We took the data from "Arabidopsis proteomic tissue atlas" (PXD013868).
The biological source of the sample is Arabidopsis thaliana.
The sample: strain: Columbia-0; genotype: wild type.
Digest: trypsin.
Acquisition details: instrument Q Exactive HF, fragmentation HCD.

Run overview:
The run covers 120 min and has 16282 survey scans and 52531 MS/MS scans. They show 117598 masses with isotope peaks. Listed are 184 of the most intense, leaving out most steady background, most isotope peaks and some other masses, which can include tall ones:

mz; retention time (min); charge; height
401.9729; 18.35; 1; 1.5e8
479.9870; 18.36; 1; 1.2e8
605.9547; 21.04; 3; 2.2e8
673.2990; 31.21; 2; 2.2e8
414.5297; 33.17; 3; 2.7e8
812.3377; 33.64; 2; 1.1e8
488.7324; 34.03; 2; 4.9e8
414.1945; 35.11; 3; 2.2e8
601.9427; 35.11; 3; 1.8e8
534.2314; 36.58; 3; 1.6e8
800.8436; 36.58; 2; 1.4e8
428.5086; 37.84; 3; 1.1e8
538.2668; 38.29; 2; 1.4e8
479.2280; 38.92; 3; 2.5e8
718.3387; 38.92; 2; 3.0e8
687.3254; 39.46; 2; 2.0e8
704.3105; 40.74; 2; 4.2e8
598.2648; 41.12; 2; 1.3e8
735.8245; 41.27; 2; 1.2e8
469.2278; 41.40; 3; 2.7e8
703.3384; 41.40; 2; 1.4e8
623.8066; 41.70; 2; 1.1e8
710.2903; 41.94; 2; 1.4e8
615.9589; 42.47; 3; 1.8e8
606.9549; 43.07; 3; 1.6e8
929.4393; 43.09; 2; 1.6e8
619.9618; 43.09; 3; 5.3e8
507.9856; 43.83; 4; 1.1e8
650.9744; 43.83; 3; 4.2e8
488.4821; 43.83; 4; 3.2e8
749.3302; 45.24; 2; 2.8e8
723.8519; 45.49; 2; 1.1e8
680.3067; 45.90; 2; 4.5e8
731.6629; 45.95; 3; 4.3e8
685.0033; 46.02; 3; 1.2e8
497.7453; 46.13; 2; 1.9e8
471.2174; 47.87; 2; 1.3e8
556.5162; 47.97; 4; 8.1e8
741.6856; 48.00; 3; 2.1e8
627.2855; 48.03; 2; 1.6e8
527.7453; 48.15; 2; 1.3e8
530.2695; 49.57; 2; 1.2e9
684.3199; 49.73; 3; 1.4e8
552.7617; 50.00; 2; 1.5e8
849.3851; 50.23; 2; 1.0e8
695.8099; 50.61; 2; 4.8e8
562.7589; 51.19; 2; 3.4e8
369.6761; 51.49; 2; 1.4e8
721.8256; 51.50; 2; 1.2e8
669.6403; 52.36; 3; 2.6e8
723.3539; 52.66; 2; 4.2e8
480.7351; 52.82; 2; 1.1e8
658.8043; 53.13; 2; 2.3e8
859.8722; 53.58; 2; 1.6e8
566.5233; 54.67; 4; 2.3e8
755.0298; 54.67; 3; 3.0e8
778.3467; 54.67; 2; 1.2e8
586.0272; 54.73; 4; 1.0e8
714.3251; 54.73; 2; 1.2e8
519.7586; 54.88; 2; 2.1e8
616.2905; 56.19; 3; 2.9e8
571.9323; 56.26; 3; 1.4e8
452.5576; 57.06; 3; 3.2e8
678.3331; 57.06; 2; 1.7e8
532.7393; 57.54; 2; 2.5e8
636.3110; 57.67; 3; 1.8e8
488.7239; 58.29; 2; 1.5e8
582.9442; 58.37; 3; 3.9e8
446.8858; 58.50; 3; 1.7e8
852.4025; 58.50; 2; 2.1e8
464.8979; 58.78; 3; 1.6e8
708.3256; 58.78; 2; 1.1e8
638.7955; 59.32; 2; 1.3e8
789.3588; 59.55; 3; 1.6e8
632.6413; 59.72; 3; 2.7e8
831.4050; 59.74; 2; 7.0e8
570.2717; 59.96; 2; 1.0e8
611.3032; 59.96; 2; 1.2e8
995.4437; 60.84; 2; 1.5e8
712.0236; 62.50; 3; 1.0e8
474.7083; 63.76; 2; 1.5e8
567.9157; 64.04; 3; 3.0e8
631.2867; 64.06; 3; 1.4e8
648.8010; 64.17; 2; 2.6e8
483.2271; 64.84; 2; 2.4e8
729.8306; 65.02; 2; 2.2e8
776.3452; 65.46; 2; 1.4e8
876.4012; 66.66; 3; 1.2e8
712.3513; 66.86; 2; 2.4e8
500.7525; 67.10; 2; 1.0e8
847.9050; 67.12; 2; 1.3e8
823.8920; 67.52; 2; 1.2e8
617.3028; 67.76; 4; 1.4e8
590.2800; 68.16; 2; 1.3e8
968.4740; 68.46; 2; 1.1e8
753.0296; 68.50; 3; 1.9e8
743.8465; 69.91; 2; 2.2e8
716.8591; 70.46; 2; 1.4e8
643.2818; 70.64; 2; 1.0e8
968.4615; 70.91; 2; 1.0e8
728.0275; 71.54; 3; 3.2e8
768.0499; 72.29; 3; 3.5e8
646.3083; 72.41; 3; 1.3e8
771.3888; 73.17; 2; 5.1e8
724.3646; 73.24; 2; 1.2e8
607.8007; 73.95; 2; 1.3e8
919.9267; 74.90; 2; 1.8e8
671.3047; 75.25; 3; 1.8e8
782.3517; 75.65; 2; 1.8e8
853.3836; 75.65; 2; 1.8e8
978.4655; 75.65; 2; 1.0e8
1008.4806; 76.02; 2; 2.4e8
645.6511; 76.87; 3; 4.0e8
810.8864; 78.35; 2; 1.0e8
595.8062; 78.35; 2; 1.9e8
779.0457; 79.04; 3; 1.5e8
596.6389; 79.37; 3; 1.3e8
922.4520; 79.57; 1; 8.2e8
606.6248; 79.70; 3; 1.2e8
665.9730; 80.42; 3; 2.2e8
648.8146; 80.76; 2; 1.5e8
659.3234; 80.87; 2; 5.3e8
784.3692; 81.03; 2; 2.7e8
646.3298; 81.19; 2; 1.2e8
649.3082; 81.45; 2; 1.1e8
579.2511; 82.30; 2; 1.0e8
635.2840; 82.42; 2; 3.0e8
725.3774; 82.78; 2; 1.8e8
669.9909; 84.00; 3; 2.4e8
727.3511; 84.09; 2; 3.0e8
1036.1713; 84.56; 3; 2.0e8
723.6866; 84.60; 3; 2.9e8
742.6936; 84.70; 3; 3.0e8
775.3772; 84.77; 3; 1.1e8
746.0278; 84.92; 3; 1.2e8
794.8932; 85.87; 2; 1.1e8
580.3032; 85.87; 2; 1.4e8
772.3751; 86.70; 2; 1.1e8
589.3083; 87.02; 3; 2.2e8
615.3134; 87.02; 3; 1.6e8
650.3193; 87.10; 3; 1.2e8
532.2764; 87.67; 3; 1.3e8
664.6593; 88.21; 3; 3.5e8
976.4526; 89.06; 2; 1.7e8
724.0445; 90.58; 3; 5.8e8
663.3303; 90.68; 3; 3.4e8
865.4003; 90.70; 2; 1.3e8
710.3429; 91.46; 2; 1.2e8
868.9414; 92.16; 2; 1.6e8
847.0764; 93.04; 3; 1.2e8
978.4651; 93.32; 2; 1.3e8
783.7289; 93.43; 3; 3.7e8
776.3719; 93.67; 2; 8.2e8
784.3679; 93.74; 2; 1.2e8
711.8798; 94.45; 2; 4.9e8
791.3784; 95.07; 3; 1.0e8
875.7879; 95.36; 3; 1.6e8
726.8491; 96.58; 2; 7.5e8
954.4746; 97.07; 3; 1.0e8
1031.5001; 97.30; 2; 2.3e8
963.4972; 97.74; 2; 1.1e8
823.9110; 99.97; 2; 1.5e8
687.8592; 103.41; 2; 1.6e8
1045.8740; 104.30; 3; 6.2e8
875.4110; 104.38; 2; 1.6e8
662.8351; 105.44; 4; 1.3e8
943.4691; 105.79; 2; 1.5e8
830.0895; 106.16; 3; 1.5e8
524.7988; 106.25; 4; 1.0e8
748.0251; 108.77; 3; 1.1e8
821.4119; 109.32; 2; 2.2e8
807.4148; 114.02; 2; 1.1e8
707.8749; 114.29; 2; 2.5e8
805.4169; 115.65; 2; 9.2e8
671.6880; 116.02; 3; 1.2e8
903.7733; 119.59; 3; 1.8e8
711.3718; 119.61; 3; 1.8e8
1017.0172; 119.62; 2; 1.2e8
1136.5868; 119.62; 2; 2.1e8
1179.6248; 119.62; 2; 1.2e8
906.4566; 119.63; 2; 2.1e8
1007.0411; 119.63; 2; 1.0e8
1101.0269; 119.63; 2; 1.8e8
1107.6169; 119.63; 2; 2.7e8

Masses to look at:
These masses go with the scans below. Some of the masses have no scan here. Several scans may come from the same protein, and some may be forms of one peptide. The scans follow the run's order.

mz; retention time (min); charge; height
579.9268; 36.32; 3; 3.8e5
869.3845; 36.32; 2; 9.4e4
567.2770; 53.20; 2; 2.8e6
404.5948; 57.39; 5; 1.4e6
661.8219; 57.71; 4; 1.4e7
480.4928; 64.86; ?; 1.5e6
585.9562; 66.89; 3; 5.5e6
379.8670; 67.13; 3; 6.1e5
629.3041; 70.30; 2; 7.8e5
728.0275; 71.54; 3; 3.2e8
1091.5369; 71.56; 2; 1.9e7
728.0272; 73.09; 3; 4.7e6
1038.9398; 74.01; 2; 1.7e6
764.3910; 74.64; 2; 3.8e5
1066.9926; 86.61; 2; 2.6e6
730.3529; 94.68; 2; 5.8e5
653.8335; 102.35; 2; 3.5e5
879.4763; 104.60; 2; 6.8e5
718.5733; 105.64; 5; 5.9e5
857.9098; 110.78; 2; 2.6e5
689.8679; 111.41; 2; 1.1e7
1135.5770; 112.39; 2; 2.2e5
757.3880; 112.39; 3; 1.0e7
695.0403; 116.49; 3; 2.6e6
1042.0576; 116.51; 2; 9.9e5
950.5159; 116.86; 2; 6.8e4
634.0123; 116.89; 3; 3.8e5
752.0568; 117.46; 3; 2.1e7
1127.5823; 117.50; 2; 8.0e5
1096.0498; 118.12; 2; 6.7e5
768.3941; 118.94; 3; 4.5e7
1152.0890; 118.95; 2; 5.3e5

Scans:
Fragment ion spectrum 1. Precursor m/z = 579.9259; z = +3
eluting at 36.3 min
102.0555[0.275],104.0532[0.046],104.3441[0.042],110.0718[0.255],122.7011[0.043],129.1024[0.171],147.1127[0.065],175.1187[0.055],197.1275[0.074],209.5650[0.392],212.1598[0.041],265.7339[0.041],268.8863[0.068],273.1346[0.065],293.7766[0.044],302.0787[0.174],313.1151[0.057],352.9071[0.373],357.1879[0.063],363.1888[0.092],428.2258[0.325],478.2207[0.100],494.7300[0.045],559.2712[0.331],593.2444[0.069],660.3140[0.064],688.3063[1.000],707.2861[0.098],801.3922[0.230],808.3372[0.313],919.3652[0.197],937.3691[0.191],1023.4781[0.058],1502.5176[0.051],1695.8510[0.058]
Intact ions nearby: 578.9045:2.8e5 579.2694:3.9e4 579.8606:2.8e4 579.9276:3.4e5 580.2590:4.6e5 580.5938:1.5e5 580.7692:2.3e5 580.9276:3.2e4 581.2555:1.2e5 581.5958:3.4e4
Peak identities:
- 688.3063: b6
- 559.2712: b5
- 428.2258: b4
- 808.3372: y7
- 102.0555: immonium E
- 801.3922: b7
- 919.3652: y8-H2O
- 937.3691: y8
- 129.1024: y1-H2O
- 478.2207: y4
- 707.2861: y6
- 363.1888: y3
- 593.2444: y5
- 147.1127: y1
- 660.3140: a6
- 357.1879: b3
- 104.0532: immonium M
Call: RAEAMEIETNDDSEK, very high
Source protein: Probable disease resistance protein At4g33300 (At4g33300, Q9SZA7)

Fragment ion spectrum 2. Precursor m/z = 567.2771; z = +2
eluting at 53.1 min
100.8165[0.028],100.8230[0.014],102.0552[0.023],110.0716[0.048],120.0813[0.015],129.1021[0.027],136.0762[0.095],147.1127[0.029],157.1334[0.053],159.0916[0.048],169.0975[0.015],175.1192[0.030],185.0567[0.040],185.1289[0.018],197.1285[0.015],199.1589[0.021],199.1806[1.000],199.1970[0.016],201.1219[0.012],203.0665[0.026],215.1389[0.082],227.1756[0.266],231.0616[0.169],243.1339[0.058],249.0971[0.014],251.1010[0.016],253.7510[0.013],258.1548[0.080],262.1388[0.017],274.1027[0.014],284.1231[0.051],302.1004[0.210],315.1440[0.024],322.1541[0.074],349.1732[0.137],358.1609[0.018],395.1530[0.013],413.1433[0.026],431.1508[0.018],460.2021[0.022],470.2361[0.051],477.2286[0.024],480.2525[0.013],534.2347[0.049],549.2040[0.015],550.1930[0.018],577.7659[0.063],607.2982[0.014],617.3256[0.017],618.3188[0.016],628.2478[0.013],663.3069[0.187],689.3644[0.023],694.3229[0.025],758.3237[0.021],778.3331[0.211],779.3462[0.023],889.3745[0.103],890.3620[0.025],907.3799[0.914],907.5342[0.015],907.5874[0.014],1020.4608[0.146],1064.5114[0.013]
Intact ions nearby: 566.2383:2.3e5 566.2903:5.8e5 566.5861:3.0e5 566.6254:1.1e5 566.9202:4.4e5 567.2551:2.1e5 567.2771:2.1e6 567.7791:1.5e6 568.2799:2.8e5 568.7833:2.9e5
Peak identities:
- 199.1806: a2
- 907.3799: y7
- 227.1756: b2
- 778.3331: y6
- 663.3069: y5
- 1020.4608: y8
- 349.1732: y3
- 889.3745: y7-H2O
- 215.1389: internal IE-CO
- 243.1339: internal IE
- 159.0916: immonium W
- 185.0567: internal SD-H2O
- 147.1127: y1
- 129.1021: y1-H2O
- 203.0665: internal SD
- 315.1440: internal WQ
- 477.2286: y4
- 102.0552: immonium E
- 460.2021: y4-NH3
- 358.1609: internal IED
- 262.1388: y2
Call: LIEDWQSDK, very high
Source protein: DNA polymerase V family (MSJ1.26, Q9FGF4)

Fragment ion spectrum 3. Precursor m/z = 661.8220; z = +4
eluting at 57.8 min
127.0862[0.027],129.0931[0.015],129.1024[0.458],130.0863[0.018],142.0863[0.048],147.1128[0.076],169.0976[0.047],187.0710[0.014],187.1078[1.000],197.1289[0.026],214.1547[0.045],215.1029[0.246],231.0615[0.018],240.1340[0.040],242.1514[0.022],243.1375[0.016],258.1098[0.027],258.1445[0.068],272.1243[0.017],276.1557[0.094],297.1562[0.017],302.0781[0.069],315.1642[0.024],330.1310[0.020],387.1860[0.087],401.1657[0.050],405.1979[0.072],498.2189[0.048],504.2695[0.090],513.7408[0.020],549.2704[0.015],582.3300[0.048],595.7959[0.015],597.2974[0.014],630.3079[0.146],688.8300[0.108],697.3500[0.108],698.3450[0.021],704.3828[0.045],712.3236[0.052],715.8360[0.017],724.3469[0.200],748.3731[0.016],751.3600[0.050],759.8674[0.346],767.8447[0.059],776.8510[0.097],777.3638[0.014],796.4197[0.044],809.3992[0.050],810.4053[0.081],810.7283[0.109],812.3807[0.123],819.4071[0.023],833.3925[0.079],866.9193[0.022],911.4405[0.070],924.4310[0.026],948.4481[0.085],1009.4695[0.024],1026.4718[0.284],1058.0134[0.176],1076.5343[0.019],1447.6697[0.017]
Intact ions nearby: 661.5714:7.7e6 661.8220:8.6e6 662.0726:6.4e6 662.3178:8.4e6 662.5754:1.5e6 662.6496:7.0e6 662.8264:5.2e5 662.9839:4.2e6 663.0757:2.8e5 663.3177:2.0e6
Peak identities: no assignments
Call: no confident match

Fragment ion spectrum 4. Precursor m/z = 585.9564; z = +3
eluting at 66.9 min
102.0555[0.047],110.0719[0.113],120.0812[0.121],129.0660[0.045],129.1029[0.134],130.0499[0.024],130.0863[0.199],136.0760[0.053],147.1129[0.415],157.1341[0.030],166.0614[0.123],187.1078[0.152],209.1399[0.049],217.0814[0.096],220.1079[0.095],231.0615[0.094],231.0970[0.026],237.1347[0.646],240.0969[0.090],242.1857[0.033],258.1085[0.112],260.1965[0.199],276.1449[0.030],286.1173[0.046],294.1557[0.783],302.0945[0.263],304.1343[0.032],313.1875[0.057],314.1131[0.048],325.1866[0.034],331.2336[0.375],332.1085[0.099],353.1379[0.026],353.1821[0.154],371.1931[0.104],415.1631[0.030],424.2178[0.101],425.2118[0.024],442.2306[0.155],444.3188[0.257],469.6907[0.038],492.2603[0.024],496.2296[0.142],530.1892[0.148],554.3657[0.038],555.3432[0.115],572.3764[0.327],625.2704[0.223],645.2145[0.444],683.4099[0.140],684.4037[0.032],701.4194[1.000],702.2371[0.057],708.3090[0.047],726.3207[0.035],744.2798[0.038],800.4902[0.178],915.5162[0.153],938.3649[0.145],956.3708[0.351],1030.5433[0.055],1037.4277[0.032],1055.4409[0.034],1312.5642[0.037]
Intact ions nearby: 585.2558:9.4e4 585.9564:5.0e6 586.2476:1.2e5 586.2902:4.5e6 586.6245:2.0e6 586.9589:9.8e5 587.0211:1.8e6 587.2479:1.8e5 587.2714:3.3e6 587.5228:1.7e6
Peak identities:
- 701.4194: y6
- 294.1557: b3
- 237.1347: b2
- 147.1129: y1
- 331.2336: y3
- 956.3708: b8
- 572.3764: y5
- 444.3188: y4
- 625.2704: b5
- 130.0863: y1-NH3
- 260.1965: y2
- 800.4902: y7
- 442.2306: internal EQIA
- 353.1821: internal EQI-H2O
- 915.5162: y8
- 938.3649: b8-H2O
- 496.2296: b4
- 683.4099: y6-H2O
- 129.1029: y1-H2O
- 110.0719: immonium H
- 258.1085: internal EQ
- 371.1931: internal EQI
- 332.1085: internal TDD
- 217.0814: internal TD
- 231.0615: internal DD
- 240.0969: internal EQ-H2O
- 313.1875: internal QIA
- 1030.5433: y9
- 209.1399: a2
- 102.0555: immonium E
- 708.3090: b6-H2O
- 469.6907: b8-H2O^2
- 726.3207: b6
- 1055.4409: b9
- 242.1857: y2-H2O
- 1037.4277: b9-H2O
- 304.1343: b5-H2O^2
- 276.1449: b3-H2O
- 231.0970: internal ET
Call: VHGW(ox)ETDDVEQIAIK, high
Source protein: Adenosine kinase 1 (ADK1, Q9SF85)

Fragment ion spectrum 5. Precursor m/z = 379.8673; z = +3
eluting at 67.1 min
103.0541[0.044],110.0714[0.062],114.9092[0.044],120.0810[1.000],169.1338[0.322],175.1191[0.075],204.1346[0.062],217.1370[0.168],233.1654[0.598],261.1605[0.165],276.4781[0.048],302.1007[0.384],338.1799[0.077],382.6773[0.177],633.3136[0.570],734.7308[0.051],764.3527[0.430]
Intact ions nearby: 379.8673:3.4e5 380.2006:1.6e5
Peak identities:
- 120.0810: immonium F
- 233.1654: a2
- 633.3136: y5
- 764.3527: y6
- 382.6773: y6^2
- 261.1605: b2
- 338.1799: y2
- 175.1191: y1
- 110.0714: immonium H
Call: LFLMGTHYR, very high
Source protein: Cysteine--tRNA ligase, chloroplastic/mitochondrial (SYCO, F4IPY2)

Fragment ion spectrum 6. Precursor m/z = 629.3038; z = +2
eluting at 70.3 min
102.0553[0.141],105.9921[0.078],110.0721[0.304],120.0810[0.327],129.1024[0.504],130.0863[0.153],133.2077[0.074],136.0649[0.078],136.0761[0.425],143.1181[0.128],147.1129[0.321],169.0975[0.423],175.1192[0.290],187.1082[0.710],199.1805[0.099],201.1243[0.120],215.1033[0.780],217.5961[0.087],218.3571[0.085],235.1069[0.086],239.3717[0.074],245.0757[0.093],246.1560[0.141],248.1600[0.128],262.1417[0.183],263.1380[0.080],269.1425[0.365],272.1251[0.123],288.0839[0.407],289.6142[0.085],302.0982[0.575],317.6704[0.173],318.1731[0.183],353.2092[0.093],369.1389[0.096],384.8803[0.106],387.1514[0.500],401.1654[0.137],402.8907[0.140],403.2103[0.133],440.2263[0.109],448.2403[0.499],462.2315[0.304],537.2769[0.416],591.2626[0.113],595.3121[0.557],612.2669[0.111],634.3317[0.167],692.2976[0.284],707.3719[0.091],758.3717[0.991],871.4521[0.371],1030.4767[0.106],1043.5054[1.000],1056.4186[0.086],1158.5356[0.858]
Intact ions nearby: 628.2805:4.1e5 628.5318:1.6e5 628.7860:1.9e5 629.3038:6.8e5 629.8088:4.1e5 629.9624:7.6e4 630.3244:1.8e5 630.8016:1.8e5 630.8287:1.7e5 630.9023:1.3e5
Peak identities:
- 1043.5054: y9
- 758.3717: y6
- 1158.5356: y10
- 215.1033: b2
- 187.1082: a2
- 595.3121: y5
- 129.1024: y1-H2O
- 387.1514: b4
- 448.2403: y4
- 136.0761: immonium Y
- 288.0839: internal DGD
- 871.4521: y7
- 120.0810: immonium F
- 147.1129: y1
- 262.1417: y2
- 130.0863: y1-NH3
- 401.1654: internal DGDI
- 272.1251: b3
- 369.1389: b4-H2O
- 235.1069: internal FS
Call: VDGDIYFSVDK, very high
Source protein: Cysteine--tRNA ligase, chloroplastic/mitochondrial (SYCO, F4IPY2)

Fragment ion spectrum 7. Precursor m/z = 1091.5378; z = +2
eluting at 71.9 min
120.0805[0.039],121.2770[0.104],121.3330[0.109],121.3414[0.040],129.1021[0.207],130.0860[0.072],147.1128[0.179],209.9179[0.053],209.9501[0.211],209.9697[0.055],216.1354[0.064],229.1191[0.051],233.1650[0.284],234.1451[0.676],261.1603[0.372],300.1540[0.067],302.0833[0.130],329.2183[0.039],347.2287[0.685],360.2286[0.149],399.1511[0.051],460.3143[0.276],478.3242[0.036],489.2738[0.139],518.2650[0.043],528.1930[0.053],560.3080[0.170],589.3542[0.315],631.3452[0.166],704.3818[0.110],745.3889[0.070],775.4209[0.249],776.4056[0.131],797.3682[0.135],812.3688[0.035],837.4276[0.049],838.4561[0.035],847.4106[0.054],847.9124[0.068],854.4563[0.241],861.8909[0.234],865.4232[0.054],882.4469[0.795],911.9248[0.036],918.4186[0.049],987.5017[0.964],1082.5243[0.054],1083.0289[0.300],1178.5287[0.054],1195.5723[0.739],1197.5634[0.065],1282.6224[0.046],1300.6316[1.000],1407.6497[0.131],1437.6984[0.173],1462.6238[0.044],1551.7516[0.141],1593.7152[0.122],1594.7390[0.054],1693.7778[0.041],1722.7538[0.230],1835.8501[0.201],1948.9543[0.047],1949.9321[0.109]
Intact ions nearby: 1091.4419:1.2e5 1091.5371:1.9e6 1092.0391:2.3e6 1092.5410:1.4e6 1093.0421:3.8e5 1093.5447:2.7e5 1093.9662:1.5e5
Peak identities:
- 1300.6316: y12
- 987.5017: y9
- 882.4469: b8
- 1195.5723: b11
- 347.2287: y3
- 234.1451: y2
- 261.1603: b2
- 589.3542: y5
- 1083.0289: parent-NH3^2
- 233.1650: a2
- 460.3143: y4
- 775.4209: y7
- 854.4563: a8
- 861.8909: b16^2
- 1722.7538: b16
- 129.1021: y1-H2O
- 1835.8501: b17
- 147.1128: y1
- 1437.6984: y13
- 560.3080: b5
- 631.3452: b6
- 360.2286: b3
- 1551.7516: y14
- 489.2738: b4
- 797.3682: b15^2
- 1407.6497: b13
- 1593.7152: b15
- 704.3818: y6
- 130.0860: y1-NH3
- 745.3889: b7
- 847.9124: y16^2+i
- 300.1540: internal VEA
- 216.1354: y2-H2O
- 1178.5287: b11-NH3
- 847.4106: y16^2
- 865.4232: b8-NH3
- 1082.5243: parent-H2O^2
- 528.1930: internal PDADE
- 399.1511: internal DPDA
- 229.1191: internal VE
- 918.4186: b17^2
- 1948.9543: b18
- 1282.6224: y12-H2O
- 1693.7778: y16
- 329.2183: y3-H2O
- 120.0805: immonium F
- 911.9248: y17^2
Call: FIVEAANHPTDPDADEILSK, very high
Source protein: Glutamate dehydrogenase 2 (GDH2, Q38946)

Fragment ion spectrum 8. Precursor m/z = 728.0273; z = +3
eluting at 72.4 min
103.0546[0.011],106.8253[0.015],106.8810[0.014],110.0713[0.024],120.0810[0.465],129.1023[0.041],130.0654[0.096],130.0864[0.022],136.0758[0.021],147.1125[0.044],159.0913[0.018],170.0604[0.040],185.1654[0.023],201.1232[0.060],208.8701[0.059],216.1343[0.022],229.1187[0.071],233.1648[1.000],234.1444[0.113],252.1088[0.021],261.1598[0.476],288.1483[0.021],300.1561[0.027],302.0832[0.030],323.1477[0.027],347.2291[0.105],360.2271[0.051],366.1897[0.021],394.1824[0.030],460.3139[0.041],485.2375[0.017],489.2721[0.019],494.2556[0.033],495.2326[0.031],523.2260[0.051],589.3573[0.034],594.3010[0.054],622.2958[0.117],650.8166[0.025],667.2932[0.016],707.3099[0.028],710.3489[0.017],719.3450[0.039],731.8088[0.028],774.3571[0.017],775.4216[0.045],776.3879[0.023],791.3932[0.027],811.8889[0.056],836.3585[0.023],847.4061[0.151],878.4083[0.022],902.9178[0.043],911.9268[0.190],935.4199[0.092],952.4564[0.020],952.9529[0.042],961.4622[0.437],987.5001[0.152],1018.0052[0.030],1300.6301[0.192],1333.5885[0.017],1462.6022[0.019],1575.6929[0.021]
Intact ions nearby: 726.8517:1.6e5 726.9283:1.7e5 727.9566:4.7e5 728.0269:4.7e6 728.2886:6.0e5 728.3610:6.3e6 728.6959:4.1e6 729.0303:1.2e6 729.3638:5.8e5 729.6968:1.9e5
The same neutral mass as scan 7, at another charge and at about the same time. Shared peaks include scan 7's y3, y4, y5, y7, y9, y12, y16^2 and y17^2.
Peak identities:
- 233.1648: a2
- 261.1598: b2
- 120.0810: immonium F
- 961.4622: y18^2
- 1300.6301: y12
- 911.9268: y17^2
- 987.5001: y9
- 847.4061: y16^2
- 234.1444: y2
- 347.2291: y3
- 229.1187: internal VE
- 201.1232: internal LS
- 811.8889: y15^2
- 360.2271: b3
- 775.4216: y7
- 147.1125: y1
- 902.9178: y17-H2O^2
- 952.9529: y18-NH3^2
- 129.1023: y1-H2O
- 460.3139: y4
- 719.3450: y13^2
- 589.3573: y5
- 494.2556: y9^2
- 1018.0052: y19^2
- 394.1824: internal AANH
- 300.1561: internal VEA
- 323.1477: internal ANH
- 650.8166: y12^2
- 110.0713: immonium H
- 216.1343: y2-H2O
- 130.0864: y1-NH3
- 252.1088: internal NH
- 952.4564: y18-H2O^2
- 489.2721: b4
- 710.3489: y13-H2O^2
Call: FIVEAANHPTDPDADEILSK, very high
Source protein: Glutamate dehydrogenase 2 (GDH2, Q38946)

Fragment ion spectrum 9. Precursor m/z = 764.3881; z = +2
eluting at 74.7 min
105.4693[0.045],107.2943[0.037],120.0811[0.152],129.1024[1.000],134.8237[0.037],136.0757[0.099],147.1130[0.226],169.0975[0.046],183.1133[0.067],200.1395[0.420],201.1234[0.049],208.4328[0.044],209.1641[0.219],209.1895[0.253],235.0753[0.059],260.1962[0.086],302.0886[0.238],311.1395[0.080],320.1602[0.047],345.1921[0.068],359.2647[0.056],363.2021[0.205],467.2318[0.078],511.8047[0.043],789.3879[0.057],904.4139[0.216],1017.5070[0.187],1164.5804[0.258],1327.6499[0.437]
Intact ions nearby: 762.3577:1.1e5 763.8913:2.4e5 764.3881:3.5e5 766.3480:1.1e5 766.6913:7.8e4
Peak identities:
- 129.1024: y1-H2O
- 1327.6499: y11
- 200.1395: b2
- 1164.5804: y10
- 147.1130: y1
- 904.4139: y8
- 363.2021: b3
- 1017.5070: y9
- 120.0811: immonium F
- 136.0757: immonium Y
- 260.1962: y2
- 311.1395: internal YF
- 345.1921: b3-H2O
- 183.1133: b2-NH3
- 789.3879: y7
- 359.2647: y3
Call: AKYFLDDEADVLK isolated at M+1, very high
Source protein: Probable alpha,alpha-trehalose-phosphate synthase [UDP-forming] 8 (TPS8, Q0WUI9)

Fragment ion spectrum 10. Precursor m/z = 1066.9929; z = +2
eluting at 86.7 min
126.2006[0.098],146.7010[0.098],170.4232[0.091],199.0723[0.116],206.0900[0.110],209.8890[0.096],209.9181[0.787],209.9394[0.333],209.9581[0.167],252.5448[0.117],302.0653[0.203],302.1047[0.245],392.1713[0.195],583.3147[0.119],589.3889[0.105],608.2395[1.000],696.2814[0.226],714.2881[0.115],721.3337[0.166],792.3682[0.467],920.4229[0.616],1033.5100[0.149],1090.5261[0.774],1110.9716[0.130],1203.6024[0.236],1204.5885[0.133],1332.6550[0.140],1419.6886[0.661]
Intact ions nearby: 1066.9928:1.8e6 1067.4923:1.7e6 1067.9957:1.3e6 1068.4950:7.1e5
Peak identities:
- 608.2395: y5
- 1090.5261: y10
- 1419.6886: y13
- 920.4229: y8
- 792.3682: y7
- 1203.6024: y11
- 696.2814: b7-H2O
- 392.1713: y3
- 721.3337: y6
- 1033.5100: y9
- 1332.6550: y12
- 714.2881: b7
Call: EDSEGPVSELGLQAISEGC(cam)R, very high
Source protein: Transport inhibitor response 1-like protein (At5g49980, Q9LTX2)

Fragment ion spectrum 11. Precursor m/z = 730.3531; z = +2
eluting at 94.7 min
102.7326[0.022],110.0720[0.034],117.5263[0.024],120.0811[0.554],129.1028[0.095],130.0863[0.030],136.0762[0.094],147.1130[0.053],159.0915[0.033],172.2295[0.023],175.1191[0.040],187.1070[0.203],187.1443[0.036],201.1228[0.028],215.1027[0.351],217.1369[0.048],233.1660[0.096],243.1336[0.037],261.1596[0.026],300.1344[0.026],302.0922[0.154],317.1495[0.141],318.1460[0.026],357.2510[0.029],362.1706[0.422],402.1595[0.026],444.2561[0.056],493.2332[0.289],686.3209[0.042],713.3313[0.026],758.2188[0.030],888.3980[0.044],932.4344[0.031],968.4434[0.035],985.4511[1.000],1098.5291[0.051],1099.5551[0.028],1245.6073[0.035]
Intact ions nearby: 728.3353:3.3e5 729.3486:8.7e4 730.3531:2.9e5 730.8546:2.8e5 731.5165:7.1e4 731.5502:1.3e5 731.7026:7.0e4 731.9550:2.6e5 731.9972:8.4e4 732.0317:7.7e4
Peak identities:
- 985.4511: y7
- 120.0811: immonium F
- 362.1706: b3
- 215.1027: b2
- 493.2332: y7^2
- 187.1070: a2
- 233.1660: internal FL-CO
- 136.0762: immonium Y
- 1098.5291: y8
- 888.3980: y6
- 686.3209: y5
- 175.1191: y1
- 1245.6073: y9
- 159.0915: immonium W
- 300.1344: internal PW(ox)
- 261.1596: internal FL
Call: DVFLPW(ox)YNAYR, moderate
Source protein: Isoleucine--tRNA ligase, cytoplasmic (At4g10320, F4JLM5), if the peptide is right

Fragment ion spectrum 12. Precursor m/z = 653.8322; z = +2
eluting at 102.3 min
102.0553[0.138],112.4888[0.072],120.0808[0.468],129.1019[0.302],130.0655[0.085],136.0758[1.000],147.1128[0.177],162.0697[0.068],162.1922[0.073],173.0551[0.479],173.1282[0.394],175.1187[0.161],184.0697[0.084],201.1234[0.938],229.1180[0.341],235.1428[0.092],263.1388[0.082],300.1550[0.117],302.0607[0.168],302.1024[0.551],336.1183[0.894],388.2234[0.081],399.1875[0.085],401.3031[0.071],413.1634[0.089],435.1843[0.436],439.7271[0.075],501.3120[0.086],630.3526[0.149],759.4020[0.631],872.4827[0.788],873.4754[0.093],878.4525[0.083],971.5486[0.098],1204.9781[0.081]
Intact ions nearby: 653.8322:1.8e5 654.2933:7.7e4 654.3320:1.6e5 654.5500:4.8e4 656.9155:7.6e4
Peak identities:
- 136.0758: immonium Y
- 336.1183: b2
- 872.4827: y7
- 759.4020: y6
- 173.0551: b1
- 435.1843: b3
- 175.1187: y1
- 630.3526: y5
- 102.0553: immonium E
- 971.5486: y8
- 235.1428: internal YV-CO
- 501.3120: y4
- 263.1388: internal YV
- 388.2234: y3
Call: (carb)-EYVLEELNVR, high
Source protein: Isoleucine--tRNA ligase, cytoplasmic (At4g10320, F4JLM5)

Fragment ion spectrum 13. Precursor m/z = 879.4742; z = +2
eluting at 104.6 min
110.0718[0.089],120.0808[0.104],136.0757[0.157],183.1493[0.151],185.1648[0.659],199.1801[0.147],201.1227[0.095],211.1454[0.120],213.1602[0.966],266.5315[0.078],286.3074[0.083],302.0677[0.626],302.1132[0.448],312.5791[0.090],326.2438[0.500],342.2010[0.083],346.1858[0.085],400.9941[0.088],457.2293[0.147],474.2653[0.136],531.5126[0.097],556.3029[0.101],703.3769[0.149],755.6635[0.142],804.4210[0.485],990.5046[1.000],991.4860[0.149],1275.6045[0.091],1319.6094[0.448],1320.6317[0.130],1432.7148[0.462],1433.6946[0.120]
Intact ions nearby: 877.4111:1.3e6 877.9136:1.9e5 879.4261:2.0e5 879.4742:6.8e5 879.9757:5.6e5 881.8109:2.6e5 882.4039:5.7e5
Peak identities:
- 990.5046: y8
- 213.1602: b2
- 185.1648: a2
- 326.2438: b3
- 804.4210: y7
- 1432.7148: y12
- 1319.6094: y11
- 703.3769: y6
- 457.2293: internal ILDD
- 474.2653: y4
- 342.2010: internal ILD
Call: LVILDDVWTTQALDR, very high
Source protein: Probable disease resistance protein At4g33300 (At4g33300, Q9SZA7)

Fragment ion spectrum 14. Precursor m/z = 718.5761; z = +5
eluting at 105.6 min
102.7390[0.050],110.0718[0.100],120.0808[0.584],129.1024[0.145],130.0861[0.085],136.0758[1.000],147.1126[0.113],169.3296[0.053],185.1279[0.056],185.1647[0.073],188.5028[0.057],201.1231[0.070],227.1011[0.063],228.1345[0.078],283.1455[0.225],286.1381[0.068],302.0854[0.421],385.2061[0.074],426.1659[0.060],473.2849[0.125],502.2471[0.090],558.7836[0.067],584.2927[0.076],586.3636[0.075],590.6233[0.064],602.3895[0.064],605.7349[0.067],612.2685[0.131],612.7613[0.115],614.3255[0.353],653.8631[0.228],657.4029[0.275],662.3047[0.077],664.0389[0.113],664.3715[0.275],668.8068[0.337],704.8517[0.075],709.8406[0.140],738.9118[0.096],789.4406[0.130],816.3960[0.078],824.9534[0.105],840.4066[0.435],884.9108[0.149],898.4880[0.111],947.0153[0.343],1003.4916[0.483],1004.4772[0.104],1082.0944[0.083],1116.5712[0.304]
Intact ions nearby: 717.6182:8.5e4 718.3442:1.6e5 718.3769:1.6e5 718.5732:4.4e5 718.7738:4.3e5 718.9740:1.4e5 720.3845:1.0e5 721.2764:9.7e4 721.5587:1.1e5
Peak identities:
- 136.0758: immonium Y
- 120.0808: immonium F
- 1003.4916: b8
- 840.4066: b7
- 614.3255: b5
- 947.0153: y18^2
- 1116.5712: b9
- 664.3715: y19^3+i
- 653.8631: y12^2
- 129.1024: y1-H2O
- 789.4406: y15^2
- 147.1126: y1
- 664.0389: y19^3
- 898.4880: y17^2
- 824.9534: y16^2
- 110.0718: immonium H
- 738.9118: y14^2
- 502.2471: b8^2
- 130.0861: y1-NH3
- 228.1345: internal NL
- 704.8517: b11-H2O^2
- 201.1231: y4-NH3^2
- 558.7836: b9^2
- 602.3895: y6
- 227.1011: internal PE
- 426.1659: internal FYD
- 185.1279: internal LA
Call: RTENLPEYIFYDGPPFATGLPHYGHILAGTIK isolated at M+1, high
Source protein: Isoleucine--tRNA ligase, cytoplasmic (At4g10320, F4JLM5)

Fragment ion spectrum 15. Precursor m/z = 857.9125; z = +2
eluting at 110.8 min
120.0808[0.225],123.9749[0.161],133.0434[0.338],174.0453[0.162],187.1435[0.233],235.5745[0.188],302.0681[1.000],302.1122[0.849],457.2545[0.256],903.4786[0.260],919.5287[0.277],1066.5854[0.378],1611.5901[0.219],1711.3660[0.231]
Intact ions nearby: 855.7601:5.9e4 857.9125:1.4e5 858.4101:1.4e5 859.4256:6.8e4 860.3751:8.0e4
Peak identities:
- 1066.5854: y9
- 133.0434: immonium C(cam)
- 919.5287: y8
- 120.0808: immonium F
Call: TAC(cam)EDAFGDLFLNLK isolated at M+1, low
Source protein: DNA polymerase V family (MSJ1.26, Q9FGF4), if the peptide is right

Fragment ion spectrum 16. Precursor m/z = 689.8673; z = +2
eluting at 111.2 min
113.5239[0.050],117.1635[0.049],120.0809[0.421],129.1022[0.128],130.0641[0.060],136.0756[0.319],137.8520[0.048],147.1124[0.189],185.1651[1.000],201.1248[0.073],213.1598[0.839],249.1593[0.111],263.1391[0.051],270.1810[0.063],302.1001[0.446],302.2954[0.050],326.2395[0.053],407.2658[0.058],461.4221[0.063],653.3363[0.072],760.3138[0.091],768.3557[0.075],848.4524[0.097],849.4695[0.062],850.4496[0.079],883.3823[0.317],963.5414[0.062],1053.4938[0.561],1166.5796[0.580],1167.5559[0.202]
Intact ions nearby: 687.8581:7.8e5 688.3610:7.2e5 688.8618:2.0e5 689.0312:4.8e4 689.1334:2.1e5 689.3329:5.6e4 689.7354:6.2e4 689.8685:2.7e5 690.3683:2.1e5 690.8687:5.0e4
Peak identities:
- 185.1651: a2
- 213.1598: b2
- 1166.5796: y10
- 1053.4938: y9
- 120.0809: immonium F
- 883.3823: y7
- 147.1124: y1
- 129.1022: y1-H2O
- 768.3557: y6
- 653.3363: y5
- 270.1810: internal VLG
- 407.2658: y3
- 326.2395: b3
Call: LVLGIDDMDIFK, very high
Source protein: Probable alpha,alpha-trehalose-phosphate synthase [UDP-forming] 8 (TPS8, Q0WUI9)

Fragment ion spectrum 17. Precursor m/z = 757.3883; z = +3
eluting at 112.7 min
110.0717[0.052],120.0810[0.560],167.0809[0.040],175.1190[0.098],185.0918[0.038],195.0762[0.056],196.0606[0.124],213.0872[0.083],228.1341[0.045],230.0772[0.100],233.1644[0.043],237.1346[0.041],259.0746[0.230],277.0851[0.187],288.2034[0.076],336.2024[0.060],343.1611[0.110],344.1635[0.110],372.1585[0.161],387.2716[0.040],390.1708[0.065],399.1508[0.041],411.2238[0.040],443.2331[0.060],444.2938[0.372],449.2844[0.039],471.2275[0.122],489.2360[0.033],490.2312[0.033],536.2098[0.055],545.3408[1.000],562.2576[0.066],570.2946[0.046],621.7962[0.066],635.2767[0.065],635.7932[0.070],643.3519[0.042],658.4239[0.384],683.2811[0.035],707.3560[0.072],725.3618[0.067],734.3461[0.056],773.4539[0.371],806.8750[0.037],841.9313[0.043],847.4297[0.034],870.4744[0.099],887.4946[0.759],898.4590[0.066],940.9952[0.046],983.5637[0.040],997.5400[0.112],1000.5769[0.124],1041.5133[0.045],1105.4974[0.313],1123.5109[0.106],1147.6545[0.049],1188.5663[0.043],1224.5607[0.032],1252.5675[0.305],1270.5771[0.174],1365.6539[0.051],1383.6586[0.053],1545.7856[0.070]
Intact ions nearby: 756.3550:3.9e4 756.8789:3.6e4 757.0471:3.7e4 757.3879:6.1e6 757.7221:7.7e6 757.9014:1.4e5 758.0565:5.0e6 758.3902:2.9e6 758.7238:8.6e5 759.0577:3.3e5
Peak identities:
- 545.3408: y5
- 887.4946: y8
- 120.0810: immonium F
- 658.4239: y6
- 444.2938: y4
- 773.4539: y7
- 1105.4974: b10-H2O
- 1252.5675: b11-H2O
- 259.0746: b2-H2O
- 277.0851: b2
- 1270.5771: b11
- 372.1585: b3-H2O
- 1000.5769: y9
- 471.2275: b4-H2O
- 997.5400: y18^2
- 343.1611: internal LND
- 1123.5109: b10
- 230.0772: internal ND
- 870.4744: y8-NH3
- 175.1190: y1
- 213.0872: b2-CH4SO
- 288.2034: y2
- 707.3560: b6-H2O
- 1545.7856: y14
- 635.7932: b11^2
- 725.3618: b6
- 562.2576: b10^2
- 390.1708: b3
- 336.2024: internal VVH
- 1383.6586: b12
- 110.0717: immonium H
- 1365.6539: b12-H2O
- 1147.6545: y10
- 940.9952: y17^2
- 570.2946: b5-H2O
- 228.1341: internal LN
- 841.9313: y15^2
- 399.1508: internal PDAD
- 237.1346: internal VH
- 387.2716: y3
- 449.2844: internal IVVH
- 806.8750: b14^2
- 490.2312: internal DFLN
- 489.2360: b4
Call: EM(ox)IVVHPDADFLNDITGVLR, very high
Source protein: Isoleucine--tRNA ligase, cytoplasmic (At4g10320, F4JLM5)

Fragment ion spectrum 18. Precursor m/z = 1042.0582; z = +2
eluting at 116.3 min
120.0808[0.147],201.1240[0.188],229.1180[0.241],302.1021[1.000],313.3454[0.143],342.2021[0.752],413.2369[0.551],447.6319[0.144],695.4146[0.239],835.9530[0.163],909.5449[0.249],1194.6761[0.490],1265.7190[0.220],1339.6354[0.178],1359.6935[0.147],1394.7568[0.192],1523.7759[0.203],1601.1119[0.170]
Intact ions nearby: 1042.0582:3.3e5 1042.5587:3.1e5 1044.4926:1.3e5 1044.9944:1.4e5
Peak identities:
- 342.2021: b3
- 413.2369: b4
- 1194.6761: y11
- 909.5449: y8
- 229.1180: b2
- 695.4146: y6
- 1265.7190: y12
- 1394.7568: y13
- 201.1240: a2
- 120.0808: immonium F
Call: DILAFEEAGEVTIANHLLK, high
Source protein: Isoleucine--tRNA ligase, cytoplasmic (At4g10320, F4JLM5)

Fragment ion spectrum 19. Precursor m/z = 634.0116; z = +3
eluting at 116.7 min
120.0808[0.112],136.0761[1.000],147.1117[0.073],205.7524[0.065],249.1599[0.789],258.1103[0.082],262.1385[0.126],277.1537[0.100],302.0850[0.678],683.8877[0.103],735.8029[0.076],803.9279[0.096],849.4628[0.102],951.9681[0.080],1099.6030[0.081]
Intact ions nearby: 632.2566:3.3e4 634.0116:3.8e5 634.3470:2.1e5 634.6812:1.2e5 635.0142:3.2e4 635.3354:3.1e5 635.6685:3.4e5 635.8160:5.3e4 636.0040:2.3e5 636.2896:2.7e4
Peak identities:
- 136.0761: immonium Y
- 249.1599: a2
- 262.1385: y2
- 120.0808: immonium F
- 683.8877: y12^2
- 849.4628: y7
- 277.1537: b2
- 803.9279: y14-NH3^2
- 1099.6030: y9
- 147.1117: y1
Call: YLQEPAVHILLDFVDK, high
Source protein: DNA polymerase V family (MSJ1.26, Q9FGF4)

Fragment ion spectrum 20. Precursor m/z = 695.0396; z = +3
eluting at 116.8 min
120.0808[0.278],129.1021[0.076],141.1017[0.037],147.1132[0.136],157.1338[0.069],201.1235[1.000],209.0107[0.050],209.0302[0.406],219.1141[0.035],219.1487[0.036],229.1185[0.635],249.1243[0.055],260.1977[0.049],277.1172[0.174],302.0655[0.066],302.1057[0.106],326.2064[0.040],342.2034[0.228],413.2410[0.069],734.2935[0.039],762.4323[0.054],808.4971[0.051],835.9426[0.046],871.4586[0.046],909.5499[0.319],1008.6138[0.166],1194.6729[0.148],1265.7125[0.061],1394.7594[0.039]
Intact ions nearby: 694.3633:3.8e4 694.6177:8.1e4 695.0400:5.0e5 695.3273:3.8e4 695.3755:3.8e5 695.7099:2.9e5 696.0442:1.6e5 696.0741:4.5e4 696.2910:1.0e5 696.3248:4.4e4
Same neutral mass as scan 18, at another charge and at about the same time. Shared peaks include scan 18's b2, b3, b4, y8, y11, y12 and y13.
Peak identities:
- 201.1235: a2
- 229.1185: b2
- 909.5499: y8
- 120.0808: immonium F
- 342.2034: b3
- 277.1172: internal FE
- 1008.6138: y9
- 1194.6729: y11
- 147.1132: y1
- 129.1021: y1-H2O
- 413.2410: b4
- 1265.7125: y12
- 249.1243: internal FE-CO
- 808.4971: y7
- 260.1977: y2
- 835.9426: y15^2
- 871.4586: y16^2
- 1394.7594: y13
- 219.1141: internal AF
Call: DILAFEEAGEVTIANHLLK, very high
Source protein: Isoleucine--tRNA ligase, cytoplasmic (At4g10320, F4JLM5)

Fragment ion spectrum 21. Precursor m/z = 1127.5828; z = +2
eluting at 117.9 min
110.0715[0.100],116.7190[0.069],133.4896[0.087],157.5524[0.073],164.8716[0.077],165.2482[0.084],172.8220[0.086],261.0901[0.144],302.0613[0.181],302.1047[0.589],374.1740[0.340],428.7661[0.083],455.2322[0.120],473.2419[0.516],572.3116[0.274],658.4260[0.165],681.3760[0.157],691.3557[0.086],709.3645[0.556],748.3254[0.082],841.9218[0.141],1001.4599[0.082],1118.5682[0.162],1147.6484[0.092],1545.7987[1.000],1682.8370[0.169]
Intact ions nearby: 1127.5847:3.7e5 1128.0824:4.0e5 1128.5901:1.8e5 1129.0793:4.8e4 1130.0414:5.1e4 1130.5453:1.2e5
Against scan 17, the neutral mass is about 15.99 Da lighter. Shared peaks include that scan's y6, y10, y14 and y15^2. Shifted by that mass: scan 17's b2 to 261.0901, b3 to 374.1740, b4 to 473.2419, b6 to 709.3645.
Peak identities:
- 1545.7987: y14
- 709.3645: b6
- 473.2419: b4
- 374.1740: b3
- 572.3116: b5
- 1682.8370: y15
- 658.4260: y6
- 1118.5682: parent-H2O^2
- 681.3760: a6
- 261.0901: b2
- 841.9218: y15^2
- 455.2322: b4-H2O
- 110.0715: immonium H
- 1147.6484: y10
- 691.3557: b6-H2O
Call: EMIVVHPDADFLNDITGVLR, high
Source protein: Isoleucine--tRNA ligase, cytoplasmic (At4g10320, F4JLM5)

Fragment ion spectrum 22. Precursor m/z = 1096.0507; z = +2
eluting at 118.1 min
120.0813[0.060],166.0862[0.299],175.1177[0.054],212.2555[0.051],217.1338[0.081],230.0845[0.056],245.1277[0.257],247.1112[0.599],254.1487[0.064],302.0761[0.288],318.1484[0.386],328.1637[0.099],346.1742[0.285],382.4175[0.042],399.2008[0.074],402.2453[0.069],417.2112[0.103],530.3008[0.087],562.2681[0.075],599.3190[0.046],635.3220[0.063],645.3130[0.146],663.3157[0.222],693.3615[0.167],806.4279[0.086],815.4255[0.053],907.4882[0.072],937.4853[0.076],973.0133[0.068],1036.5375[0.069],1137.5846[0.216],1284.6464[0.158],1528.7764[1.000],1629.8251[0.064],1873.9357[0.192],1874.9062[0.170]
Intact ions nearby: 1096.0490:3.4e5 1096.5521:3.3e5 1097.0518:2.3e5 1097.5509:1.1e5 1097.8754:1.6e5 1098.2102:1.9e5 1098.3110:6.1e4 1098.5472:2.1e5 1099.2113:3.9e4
Peak identities:
- 1528.7764: y12
- 247.1112: b2
- 318.1484: b3
- 346.1742: internal PFT
- 245.1277: internal PF
- 663.3157: b6
- 1137.5846: y9
- 1873.9357: y15
- 693.3615: y5
- 1284.6464: y10
- 645.3130: b6-H2O
- 417.2112: internal APFT
- 328.1637: internal PFT-H2O
- 530.3008: y4
- 806.4279: y13-H2O^2
- 217.1338: internal PF-CO
- 937.4853: y15^2
- 562.2681: b5
- 907.4882: y7
- 402.2453: y3
- 1036.5375: y8
- 973.0133: y16^2
- 254.1487: b3-CH4SO
- 1629.8251: y13
- 635.3220: a6
- 120.0813: immonium F
- 175.1177: y1
- 815.4255: y13^2
- 599.3190: b6-CH4SO
Call: VM(ox)APFTPFFTETLYQNLR, very high
Source protein: Isoleucine--tRNA ligase, cytoplasmic (At4g10320, F4JLM5)

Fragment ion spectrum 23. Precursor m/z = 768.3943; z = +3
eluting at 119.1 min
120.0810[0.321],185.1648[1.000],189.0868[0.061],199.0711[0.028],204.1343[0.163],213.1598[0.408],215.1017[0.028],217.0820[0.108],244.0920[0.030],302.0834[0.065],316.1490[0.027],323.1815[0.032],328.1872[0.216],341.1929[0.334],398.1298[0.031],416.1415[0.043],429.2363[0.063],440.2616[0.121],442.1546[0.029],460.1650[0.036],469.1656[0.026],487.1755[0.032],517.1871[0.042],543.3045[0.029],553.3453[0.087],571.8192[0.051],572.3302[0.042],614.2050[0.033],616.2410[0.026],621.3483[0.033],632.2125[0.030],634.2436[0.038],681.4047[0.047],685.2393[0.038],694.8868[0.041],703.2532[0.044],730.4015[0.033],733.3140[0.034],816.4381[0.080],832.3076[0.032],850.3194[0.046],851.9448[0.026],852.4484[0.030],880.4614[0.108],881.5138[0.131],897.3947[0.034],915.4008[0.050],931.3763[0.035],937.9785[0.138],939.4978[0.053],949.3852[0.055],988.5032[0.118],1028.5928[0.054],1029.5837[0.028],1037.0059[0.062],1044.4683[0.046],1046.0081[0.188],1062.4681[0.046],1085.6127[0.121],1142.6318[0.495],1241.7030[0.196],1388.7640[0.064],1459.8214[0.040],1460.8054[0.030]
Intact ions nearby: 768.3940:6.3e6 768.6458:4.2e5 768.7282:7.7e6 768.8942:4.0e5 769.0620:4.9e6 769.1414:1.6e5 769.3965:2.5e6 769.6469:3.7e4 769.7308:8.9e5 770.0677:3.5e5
Peak identities:
- 185.1648: a2
- 1142.6318: y11
- 213.1598: b2
- 341.1929: y3
- 120.0810: immonium F
- 328.1872: b3
- 1241.7030: y12
- 1046.0081: y21^2
- 204.1343: y2
- 937.9785: y19^2
- 881.5138: y8
- 440.2616: y4
- 1085.6127: y10
- 988.5032: y20^2
- 880.4614: y18^2
- 217.0820: internal DT
- 553.3453: y5
- 816.4381: y16^2
- 1388.7640: y13
- 429.2363: b4
- 1037.0059: y21-H2O^2
- 189.0868: internal DT-CO
- 1028.5928: y9
- 571.8192: y11^2
- 915.4008: b10
- 681.4047: y6
- 1062.4681: b11
- 1044.4683: b11-H2O
- 694.8868: y13^2
- 1459.8214: y14
- 897.3947: b10-H2O
- 730.4015: y14^2
- 621.3483: y12^2
- 323.1815: y3-H2O
- 852.4484: y17^2+i
- 244.0920: internal N(deam)GA
- 543.3045: y10^2
- 215.1017: internal VD
- 199.0711: internal DT-H2O
- 316.1490: internal VDT
- 851.9448: y17^2
Call: LVDTN(deam)GAGDAFVGGFLSQLVHGK, very high
Source protein: Adenosine kinase 1 (ADK1, Q9SF85)

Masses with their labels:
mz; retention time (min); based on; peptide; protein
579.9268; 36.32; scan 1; RAEAMEIETNDDSEK; At4g33300
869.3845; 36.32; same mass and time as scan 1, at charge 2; RAEAMEIETNDDSEK; At4g33300
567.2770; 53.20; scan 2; LIEDWQSDK; MSJ1.26
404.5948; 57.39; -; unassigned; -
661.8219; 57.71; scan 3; unassigned; -
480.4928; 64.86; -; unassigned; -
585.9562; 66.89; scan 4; VHGW(ox)ETDDVEQIAIK; ADK1
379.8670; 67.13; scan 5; LFLMGTHYR; SYCO
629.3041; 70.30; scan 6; VDGDIYFSVDK; SYCO
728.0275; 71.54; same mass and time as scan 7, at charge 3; FIVEAANHPTDPDADEILSK; GDH2
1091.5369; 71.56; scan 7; FIVEAANHPTDPDADEILSK; GDH2
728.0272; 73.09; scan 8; FIVEAANHPTDPDADEILSK; GDH2
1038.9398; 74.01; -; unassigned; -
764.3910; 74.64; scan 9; AKYFLDDEADVLK isolated at M+1; TPS8
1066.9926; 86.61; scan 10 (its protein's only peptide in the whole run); EDSEGPVSELGLQAISEGC(cam)R; At5g49980 (rests on one peptide)
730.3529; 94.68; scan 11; DVFLPW(ox)YNAYR (uncertain); At4g10320, if the peptide is right
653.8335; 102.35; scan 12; (carb)-EYVLEELNVR; At4g10320
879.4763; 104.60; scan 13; LVILDDVWTTQALDR; At4g33300
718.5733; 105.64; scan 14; RTENLPEYIFYDGPPFATGLPHYGHILAGTIK isolated at M+1; At4g10320
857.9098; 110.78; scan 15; TAC(cam)EDAFGDLFLNLK isolated at M+1 (uncertain); MSJ1.26, if the peptide is right
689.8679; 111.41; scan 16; LVLGIDDMDIFK; TPS8
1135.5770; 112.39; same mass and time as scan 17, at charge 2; EM(ox)IVVHPDADFLNDITGVLR; At4g10320
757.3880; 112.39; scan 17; EM(ox)IVVHPDADFLNDITGVLR; At4g10320
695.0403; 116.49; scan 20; DILAFEEAGEVTIANHLLK; At4g10320
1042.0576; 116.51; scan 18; DILAFEEAGEVTIANHLLK; At4g10320
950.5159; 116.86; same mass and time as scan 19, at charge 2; YLQEPAVHILLDFVDK; MSJ1.26
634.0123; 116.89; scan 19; YLQEPAVHILLDFVDK; MSJ1.26
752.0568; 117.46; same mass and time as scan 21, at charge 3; EMIVVHPDADFLNDITGVLR; At4g10320
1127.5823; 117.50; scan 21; EMIVVHPDADFLNDITGVLR; At4g10320
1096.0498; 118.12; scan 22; VM(ox)APFTPFFTETLYQNLR; At4g10320
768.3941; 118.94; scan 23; LVDTN(deam)GAGDAFVGGFLSQLVHGK; ADK1
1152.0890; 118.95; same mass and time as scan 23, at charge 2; LVDTN(deam)GAGDAFVGGFLSQLVHGK; ADK1

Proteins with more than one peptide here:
- Scans 1 and 13: 2 peptides of Probable disease resistance protein At4g33300 (At4g33300, Q9SZA7). These scans cover residues 165-179 and 278-292 of its 816 residues.
- Scans 2 and 19: 2 peptides of DNA polymerase V family (MSJ1.26, Q9FGF4). These scans cover residues 266-274 and 295-310 of its 1306 residues. Scan 15 may belong here too.
- Scans 4 and 23: 2 peptides of Adenosine kinase 1 (ADK1, Q9SF85). These scans cover residues 232-246 and 291-313 of its 344 residues.
- Scans 5 and 6: 2 peptides of Cysteine--tRNA ligase, chloroplastic/mitochondrial (SYCO, F4IPY2). These scans cover residues 200-210 and 353-361 of its 563 residues.
- Scans 9 and 16: 2 peptides of Probable alpha,alpha-trehalose-phosphate synthase [UDP-forming] 8 (TPS8, Q0WUI9). These scans cover residues 334-345 and 817-829 of its 856 residues.
- Scans 12, 14, 17, 18, 20, 21 and 22: 5 peptides of Isoleucine--tRNA ligase, cytoplasmic (At4g10320, F4JLM5). These scans cover residues 35-66, 800-817, 874-903 and 948-966 of its 1190 residues. Scan 11 may belong here too.